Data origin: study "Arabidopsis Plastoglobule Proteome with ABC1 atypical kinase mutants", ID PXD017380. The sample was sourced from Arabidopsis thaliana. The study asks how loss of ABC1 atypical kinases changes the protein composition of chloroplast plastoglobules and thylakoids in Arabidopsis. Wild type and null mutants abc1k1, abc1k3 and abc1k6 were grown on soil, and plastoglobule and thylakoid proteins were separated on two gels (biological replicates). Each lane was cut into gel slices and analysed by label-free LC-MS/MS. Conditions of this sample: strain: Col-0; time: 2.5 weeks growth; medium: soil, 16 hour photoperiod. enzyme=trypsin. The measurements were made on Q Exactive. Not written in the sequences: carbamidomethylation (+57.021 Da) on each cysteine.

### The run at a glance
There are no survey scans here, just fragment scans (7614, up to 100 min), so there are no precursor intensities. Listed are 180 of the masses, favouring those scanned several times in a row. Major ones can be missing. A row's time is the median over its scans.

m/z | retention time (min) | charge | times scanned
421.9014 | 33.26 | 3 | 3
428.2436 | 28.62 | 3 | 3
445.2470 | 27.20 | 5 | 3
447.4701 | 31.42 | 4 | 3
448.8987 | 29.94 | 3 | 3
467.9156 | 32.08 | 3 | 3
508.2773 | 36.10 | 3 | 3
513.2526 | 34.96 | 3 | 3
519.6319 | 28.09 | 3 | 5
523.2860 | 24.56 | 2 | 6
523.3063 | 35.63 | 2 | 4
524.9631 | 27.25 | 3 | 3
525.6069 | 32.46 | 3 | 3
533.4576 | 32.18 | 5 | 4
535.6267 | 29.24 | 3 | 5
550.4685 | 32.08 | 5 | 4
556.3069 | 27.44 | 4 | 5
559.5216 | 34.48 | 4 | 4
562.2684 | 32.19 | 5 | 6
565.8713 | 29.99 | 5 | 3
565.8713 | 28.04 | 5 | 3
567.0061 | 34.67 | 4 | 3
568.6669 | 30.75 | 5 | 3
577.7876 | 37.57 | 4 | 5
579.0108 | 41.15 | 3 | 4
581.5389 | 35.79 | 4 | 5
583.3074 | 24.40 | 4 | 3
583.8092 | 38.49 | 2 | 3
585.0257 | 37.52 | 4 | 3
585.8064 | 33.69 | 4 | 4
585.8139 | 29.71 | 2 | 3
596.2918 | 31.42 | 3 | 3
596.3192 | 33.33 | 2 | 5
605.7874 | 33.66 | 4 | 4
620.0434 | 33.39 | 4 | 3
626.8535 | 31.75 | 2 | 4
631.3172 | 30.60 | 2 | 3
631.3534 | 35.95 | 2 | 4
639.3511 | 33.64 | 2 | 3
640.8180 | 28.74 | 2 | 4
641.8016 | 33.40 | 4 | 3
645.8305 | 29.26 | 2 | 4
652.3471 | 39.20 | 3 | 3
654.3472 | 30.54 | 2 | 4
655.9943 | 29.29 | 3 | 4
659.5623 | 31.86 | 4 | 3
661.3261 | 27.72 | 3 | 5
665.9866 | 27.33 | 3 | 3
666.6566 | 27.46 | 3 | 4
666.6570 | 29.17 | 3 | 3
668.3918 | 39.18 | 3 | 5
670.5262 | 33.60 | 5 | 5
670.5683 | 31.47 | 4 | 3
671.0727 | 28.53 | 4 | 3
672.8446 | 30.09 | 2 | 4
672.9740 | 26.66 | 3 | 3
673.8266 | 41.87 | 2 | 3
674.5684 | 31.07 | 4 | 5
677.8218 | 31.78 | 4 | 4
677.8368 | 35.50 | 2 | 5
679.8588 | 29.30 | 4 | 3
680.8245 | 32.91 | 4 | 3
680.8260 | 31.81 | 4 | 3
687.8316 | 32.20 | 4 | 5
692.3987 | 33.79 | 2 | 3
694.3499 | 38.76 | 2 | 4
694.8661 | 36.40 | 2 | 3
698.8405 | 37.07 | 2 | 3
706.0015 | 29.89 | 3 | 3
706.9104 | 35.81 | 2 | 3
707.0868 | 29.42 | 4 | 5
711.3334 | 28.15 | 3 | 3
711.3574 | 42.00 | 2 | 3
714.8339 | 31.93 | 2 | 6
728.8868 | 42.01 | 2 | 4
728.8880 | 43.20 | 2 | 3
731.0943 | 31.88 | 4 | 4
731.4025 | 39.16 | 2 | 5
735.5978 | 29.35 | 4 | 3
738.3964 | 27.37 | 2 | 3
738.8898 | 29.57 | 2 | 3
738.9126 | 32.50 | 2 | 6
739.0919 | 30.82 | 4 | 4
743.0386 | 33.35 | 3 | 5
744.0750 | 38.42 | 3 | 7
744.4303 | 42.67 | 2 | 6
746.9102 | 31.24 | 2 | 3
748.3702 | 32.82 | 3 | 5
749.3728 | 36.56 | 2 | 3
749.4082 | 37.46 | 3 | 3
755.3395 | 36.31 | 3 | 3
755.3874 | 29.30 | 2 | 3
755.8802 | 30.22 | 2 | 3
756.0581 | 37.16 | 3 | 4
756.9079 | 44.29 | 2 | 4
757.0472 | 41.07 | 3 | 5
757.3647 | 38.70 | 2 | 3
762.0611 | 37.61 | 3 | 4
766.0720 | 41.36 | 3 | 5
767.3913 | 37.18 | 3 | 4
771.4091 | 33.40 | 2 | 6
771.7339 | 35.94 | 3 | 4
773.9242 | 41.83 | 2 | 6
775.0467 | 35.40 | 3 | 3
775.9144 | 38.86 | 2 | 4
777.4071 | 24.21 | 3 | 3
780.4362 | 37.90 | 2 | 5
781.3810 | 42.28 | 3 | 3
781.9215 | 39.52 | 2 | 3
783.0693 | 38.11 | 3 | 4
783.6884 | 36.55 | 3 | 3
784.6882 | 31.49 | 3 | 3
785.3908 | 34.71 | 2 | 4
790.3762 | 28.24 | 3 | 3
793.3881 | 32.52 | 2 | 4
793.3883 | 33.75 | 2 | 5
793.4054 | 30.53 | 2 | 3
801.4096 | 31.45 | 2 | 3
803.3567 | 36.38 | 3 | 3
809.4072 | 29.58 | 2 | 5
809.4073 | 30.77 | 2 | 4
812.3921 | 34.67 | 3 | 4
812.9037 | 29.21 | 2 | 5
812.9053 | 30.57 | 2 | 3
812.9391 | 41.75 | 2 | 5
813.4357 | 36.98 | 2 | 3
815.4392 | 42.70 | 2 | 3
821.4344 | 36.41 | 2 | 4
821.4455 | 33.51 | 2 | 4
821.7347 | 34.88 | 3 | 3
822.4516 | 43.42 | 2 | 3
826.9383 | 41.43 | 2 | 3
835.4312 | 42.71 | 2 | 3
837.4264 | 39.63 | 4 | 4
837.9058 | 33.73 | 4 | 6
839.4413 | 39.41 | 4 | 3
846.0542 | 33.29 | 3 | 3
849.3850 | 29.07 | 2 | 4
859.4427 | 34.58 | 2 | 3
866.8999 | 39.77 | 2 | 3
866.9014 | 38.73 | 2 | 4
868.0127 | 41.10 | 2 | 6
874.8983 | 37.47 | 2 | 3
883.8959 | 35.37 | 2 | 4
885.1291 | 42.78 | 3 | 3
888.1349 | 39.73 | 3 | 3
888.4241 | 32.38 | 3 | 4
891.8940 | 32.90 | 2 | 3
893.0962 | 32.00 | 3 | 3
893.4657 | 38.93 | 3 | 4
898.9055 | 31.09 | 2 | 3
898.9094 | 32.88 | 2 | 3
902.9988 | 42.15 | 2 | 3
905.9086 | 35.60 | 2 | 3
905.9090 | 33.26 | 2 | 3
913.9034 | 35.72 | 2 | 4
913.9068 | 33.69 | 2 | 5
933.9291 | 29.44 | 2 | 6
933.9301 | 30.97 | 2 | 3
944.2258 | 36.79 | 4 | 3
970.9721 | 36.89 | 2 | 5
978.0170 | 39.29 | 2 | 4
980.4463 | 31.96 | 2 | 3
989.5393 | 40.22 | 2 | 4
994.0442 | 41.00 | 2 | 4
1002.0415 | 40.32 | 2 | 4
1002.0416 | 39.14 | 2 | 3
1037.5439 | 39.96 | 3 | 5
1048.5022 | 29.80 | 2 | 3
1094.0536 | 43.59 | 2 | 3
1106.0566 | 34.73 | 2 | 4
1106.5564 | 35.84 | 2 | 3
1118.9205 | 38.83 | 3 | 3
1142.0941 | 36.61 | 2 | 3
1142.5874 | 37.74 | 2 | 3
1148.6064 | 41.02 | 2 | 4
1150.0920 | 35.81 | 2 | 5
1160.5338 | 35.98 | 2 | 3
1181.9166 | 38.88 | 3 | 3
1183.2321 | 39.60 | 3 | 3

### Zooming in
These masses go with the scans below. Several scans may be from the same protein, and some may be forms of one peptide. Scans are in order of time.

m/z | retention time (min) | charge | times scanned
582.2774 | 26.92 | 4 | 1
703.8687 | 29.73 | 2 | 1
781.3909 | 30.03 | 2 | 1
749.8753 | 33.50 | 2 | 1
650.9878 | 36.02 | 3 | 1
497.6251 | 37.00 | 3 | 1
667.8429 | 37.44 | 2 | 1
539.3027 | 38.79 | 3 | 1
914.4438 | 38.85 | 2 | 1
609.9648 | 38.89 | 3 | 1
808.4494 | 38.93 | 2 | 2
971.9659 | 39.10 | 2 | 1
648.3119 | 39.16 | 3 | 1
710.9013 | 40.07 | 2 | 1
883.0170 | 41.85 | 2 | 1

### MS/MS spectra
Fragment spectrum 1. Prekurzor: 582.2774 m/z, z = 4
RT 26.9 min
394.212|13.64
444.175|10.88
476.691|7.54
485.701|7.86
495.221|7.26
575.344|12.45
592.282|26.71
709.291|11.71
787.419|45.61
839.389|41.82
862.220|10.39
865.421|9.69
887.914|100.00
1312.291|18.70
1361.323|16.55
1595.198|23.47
Rank 1: SSLYTPPDHSHESTPDSELVK - uncertain, 60%; or other - uncertain, 40%
From: Protein arginine methyltransferase NDUFAF7 (AXX17_At3g31350, A0A178VC13), if the peptide is right
Explained peaks: 394.21 [y7++], 575.34 [y5], 592.28 [y16+++], 787.42 [y7], 839.39 [y15++], 887.91 [y16++]

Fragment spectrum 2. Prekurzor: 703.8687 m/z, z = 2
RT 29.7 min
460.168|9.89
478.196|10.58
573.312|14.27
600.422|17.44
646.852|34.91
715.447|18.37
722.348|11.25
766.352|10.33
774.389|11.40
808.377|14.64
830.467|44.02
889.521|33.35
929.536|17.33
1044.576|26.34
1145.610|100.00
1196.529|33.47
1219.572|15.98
Rank 1: NFTDVDDKIIAR - secure, 99%
From: Cysteine--tRNA ligase, chloroplastic/mitochondrial (SYCO, F4IPY2)
Explained peaks: 478.20 [b4], 573.31 [y10++], 600.42 [y5], 646.85 [y11++], 715.45 [y6], 830.47 [y7], 929.54 [y8], 1044.58 [y9], 1145.61 [y10]

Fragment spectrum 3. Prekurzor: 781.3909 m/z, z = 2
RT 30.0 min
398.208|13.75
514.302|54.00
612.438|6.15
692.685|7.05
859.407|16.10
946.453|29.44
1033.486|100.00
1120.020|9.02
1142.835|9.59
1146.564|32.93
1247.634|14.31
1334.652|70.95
Rank 1: NLSTISSTEDPELR - secure, 99%
From: Dihydrofolate synthetase (DHFS, F4JYE9)
Explained peaks: 398.21 [b4-H2O], 514.30 [y4], 946.45 [y8], 1033.49 [y9], 1146.56 [y10], 1334.65 [y12]

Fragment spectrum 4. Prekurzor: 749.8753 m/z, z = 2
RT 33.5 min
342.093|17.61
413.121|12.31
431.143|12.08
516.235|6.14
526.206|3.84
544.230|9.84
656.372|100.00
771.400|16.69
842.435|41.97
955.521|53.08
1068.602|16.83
Rank 1: EDDALLADPSLSPR - probable, 90%
From: COP9 signalosome complex subunit 3 (AT9943_LOCUS19111, A0A7G2FEI6)
Explained peaks: 342.09 [b3-H2O], 431.14 [b4], 526.21 [b5-H2O], 544.23 [b5], 656.37 [y6], 771.40 [y7], 842.44 [y8], 955.52 [y9], 1068.60 [y10]

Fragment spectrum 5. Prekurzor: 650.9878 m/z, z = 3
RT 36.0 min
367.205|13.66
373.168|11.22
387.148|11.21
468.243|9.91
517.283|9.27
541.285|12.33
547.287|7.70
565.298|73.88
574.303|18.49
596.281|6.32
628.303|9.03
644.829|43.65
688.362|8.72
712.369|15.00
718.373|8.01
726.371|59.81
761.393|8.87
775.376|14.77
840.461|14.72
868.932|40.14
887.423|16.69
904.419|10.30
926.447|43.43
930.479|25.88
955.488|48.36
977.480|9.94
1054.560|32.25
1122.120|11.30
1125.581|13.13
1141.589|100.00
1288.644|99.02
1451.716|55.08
Rank 1: VDGDIYFSVDKFPTYGK - secure, 99%
From: Cysteine--tRNA ligase, chloroplastic/mitochondrial (SYCO, F4IPY2)
Explained peaks: 387.15 [b4], 468.24 [y4], 547.29 [y5-H2O], 565.30 [y5], 644.83 [y11++], 712.37 [y6], 726.37 [y12++], 840.46 [y7], 868.93 [y15++], 926.45 [y16++], 955.49 [y8], 1054.56 [y9], 1141.59 [y10], 1288.64 [y11], 1451.72 [y12]

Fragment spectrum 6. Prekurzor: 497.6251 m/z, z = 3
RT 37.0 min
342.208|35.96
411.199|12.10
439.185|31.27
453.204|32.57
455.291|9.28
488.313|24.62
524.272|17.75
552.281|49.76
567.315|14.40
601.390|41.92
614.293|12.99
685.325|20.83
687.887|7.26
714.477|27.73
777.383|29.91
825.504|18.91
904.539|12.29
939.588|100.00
Rank 1: VSDHIPQIIDLIK - probable, 90%
From: Cysteine--tRNA ligase, chloroplastic/mitochondrial (SYCO, F4IPY2)
Explained peaks: 411.20 [a4], 439.19 [b4], 488.31 [y4], 552.28 [b5], 567.32 [int. PQIID], 601.39 [y5], 687.89 [y12-NH3++], 714.48 [y6], 777.38 [b7], 825.50 [y7-NH3], 939.59 [y8]

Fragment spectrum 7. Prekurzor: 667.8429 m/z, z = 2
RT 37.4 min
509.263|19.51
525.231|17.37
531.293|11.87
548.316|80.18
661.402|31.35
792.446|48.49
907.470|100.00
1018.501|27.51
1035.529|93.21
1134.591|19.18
Rank 1: EAVQDMLPYLR - secure, 99%
From: COP9 signalosome complex subunit 3 (AT9943_LOCUS19111, A0A7G2FEI6)
Explained peaks: 509.26 [y8-H2O++], 525.23 [b5-H2O], 531.29 [y4-NH3], 548.32 [y4], 661.40 [y5], 792.45 [y6], 907.47 [y7], 1018.50 [y8-NH3], 1035.53 [y8], 1134.59 [y9]

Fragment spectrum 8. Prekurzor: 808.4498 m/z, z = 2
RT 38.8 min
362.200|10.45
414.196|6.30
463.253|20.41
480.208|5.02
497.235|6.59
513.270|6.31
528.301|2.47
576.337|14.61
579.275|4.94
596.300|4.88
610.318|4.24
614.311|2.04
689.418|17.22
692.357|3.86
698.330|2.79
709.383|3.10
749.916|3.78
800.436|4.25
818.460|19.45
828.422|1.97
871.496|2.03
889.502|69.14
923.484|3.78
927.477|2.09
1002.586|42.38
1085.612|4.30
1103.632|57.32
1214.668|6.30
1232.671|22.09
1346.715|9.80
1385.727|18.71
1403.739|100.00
Rank 1: VLGNETIAELLTTNK - secure, 99%
From: COP9 signalosome complex subunit 3 (AT9943_LOCUS19111, A0A7G2FEI6)
Explained peaks: 362.20 [y3], 414.20 [int. LGNE], 463.25 [y4], 513.27 [b5], 576.34 [y5], 596.30 [b6-H2O], 614.31 [b6], 689.42 [y6], 709.38 [b7-H2O], 749.92 [y14-H2O++], 818.46 [y7], 871.50 [y8-H2O], 889.50 [y8], 927.48 [b9], 1002.59 [y9], 1085.61 [y10-H2O], 1103.63 [y10], 1214.67 [y11-H2O], 1232.67 [y11], 1346.72 [y12], 1385.73 [y13-H2O], 1403.74 [y13]

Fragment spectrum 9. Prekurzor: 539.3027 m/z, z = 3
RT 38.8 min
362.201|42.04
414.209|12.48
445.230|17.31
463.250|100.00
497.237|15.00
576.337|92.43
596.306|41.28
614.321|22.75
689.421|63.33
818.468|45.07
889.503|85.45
The same neutral mass as scan 8, in a different charge state and at about the same time. Shared peaks include scan 8's b6, y3, y4, y5, y6, y7 and y8.
Rank 1: VLGNETIAELLTTNK - secure, 99%
From: COP9 signalosome complex subunit 3 (AT9943_LOCUS19111, A0A7G2FEI6)
Explained peaks: 362.20 [y3], 463.25 [y4], 576.34 [y5], 596.31 [b6-H2O], 614.32 [b6], 689.42 [y6], 818.47 [y7], 889.50 [y8]

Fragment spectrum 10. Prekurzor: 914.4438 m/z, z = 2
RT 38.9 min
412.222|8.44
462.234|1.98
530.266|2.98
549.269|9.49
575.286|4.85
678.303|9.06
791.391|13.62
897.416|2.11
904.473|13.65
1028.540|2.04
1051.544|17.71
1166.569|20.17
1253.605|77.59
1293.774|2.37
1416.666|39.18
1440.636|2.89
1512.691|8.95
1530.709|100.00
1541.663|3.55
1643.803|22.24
Rank 1: SPINYSDFLLESASER - secure, 99%
From: Cysteine--tRNA ligase, chloroplastic/mitochondrial (SYCO, F4IPY2)
Explained peaks: 412.22 [b4], 462.23 [y4], 549.27 [y5], 575.29 [b5], 678.30 [y6], 791.39 [y7], 904.47 [y8], 1051.54 [y9], 1166.57 [y10], 1253.61 [y11], 1416.67 [y12], 1512.69 [y13-H2O], 1530.71 [y13], 1643.80 [y14]

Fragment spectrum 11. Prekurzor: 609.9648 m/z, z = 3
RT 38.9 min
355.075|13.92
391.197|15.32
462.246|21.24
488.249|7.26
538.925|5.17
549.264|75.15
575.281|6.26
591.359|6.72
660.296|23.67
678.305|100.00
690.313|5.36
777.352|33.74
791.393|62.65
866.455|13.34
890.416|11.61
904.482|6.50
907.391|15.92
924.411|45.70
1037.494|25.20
Same neutral mass as scan 10, in a different charge state and at about the same time. Recurring here: scan 10's b5, y5, y6, y7 and y8.
Rank 1: SPINYSDFLLESASER - probable, 90%
From: Cysteine--tRNA ligase, chloroplastic/mitochondrial (SYCO, F4IPY2)
Explained peaks: 391.20 [y3], 488.25 [int. PINY], 549.26 [y5], 575.28 [b5], 660.30 [y6-H2O], 678.31 [y6], 690.31 [int. PINYSD], 777.35 [b7], 791.39 [y7], 904.48 [y8], 907.39 [b8-NH3], 924.41 [b8], 1037.49 [b9]

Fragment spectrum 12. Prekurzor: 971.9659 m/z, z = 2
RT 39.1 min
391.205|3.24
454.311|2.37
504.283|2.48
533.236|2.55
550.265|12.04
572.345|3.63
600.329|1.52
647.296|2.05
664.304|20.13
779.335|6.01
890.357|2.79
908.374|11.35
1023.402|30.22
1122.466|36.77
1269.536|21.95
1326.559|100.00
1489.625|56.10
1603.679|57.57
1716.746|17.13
Rank 1: LLLNYGFVDEDNPYDR - secure, 99%
From: COP9 signalosome complex subunit 3 (AT9943_LOCUS19111, A0A7G2FEI6)
Explained peaks: 504.28 [int. LLNY], 533.24 [y4-NH3], 550.27 [y4], 664.30 [y5], 779.34 [y6], 890.36 [y7-H2O], 908.37 [y7], 1023.40 [y8], 1122.47 [y9], 1269.54 [y10], 1326.56 [y11], 1489.63 [y12], 1603.68 [y13], 1716.75 [y14]

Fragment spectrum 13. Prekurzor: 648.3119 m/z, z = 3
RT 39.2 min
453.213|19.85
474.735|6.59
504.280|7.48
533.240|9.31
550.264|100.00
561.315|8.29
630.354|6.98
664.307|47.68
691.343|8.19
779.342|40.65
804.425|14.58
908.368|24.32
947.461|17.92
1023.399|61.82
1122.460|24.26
Same neutral mass as scan 12, in a different charge state and at about the same time. Recurring here: that scan's y4, y5, y6, y7, y8 and y9.
Rank 1: LLLNYGFVDEDNPYDR - probable, 90%
From: COP9 signalosome complex subunit 3 (AT9943_LOCUS19111, A0A7G2FEI6)
Explained peaks: 453.21 [y3], 504.28 [int. LLNY], 533.24 [y4-NH3], 550.26 [y4], 664.31 [y5], 779.34 [y6], 804.43 [b7-NH3], 908.37 [y7], 1023.40 [y8], 1122.46 [y9]

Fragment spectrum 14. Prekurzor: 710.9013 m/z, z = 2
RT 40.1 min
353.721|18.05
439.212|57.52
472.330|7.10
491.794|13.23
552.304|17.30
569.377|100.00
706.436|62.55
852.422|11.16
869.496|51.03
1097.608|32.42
Rank 1: [Gln->pyro-Glu]-QVIDLYHPLALR - secure, 99%
From: Cysteine--tRNA ligase, chloroplastic/mitochondrial (SYCO, F4IPY2)
Explained peaks: 353.72 [y6++], 439.21 [b4], 472.33 [y4], 491.79 [y8++], 552.30 [b5], 569.38 [y5], 706.44 [y6], 852.42 [b7], 869.50 [y7], 1097.61 [y9]

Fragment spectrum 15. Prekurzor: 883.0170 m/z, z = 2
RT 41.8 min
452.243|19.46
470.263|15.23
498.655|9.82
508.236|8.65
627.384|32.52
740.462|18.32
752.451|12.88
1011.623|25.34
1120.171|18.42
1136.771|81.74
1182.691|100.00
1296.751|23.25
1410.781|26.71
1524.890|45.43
Rank 1: QIIDLGNTGLLPLEIR - probable, 90%
From: Selenium-binding protein 2 (SBP2, Q93WN0)
Explained peaks: 470.26 [b4], 627.38 [y5], 740.46 [y6], 1011.62 [y9], 1182.69 [y11], 1410.78 [y13]

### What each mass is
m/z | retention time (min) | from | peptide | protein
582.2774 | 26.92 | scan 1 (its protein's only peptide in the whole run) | SSLYTPPDHSHESTPDSELVK (uncertain) | Protein arginine methyltransferase NDUFAF7 (A0A178VC13), if the peptide is right (rests on one peptide)
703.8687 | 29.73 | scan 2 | NFTDVDDKIIAR | SYCO
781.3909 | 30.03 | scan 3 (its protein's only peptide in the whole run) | NLSTISSTEDPELR | DHFS (rests on one peptide)
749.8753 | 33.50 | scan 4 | EDDALLADPSLSPR | COP9 signalosome complex subunit 3 (A0A7G2FEI6)
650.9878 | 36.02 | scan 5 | VDGDIYFSVDKFPTYGK | SYCO
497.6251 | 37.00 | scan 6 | VSDHIPQIIDLIK | SYCO
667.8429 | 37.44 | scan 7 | EAVQDMLPYLR | COP9 signalosome complex subunit 3 (A0A7G2FEI6)
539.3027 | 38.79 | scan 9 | VLGNETIAELLTTNK | COP9 signalosome complex subunit 3 (A0A7G2FEI6)
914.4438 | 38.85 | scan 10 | SPINYSDFLLESASER | SYCO
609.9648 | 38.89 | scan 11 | SPINYSDFLLESASER | SYCO
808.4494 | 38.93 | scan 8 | VLGNETIAELLTTNK | COP9 signalosome complex subunit 3 (A0A7G2FEI6)
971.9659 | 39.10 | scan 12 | LLLNYGFVDEDNPYDR | COP9 signalosome complex subunit 3 (A0A7G2FEI6)
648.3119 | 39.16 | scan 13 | LLLNYGFVDEDNPYDR | COP9 signalosome complex subunit 3 (A0A7G2FEI6)
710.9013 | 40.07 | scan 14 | [Gln->pyro-Glu]-QVIDLYHPLALR | SYCO
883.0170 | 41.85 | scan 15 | QIIDLGNTGLLPLEIR | SBP2

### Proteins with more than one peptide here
- Scans 2, 5, 6, 10, 11 and 14: 5 peptides of Cysteine--tRNA ligase, chloroplastic/mitochondrial (SYCO, F4IPY2). These scans cover residues 129-140, 177-189, 200-216, 341-352 and 362-377 of its 563 residues.
- Scans 4, 7, 8, 9, 12 and 13: 4 peptides of COP9 signalosome complex subunit 3 (AT9943_LOCUS19111, A0A7G2FEI6). These scans cover residues 548-562, 744-759, 800-810 and 862-875 of its 921 residues.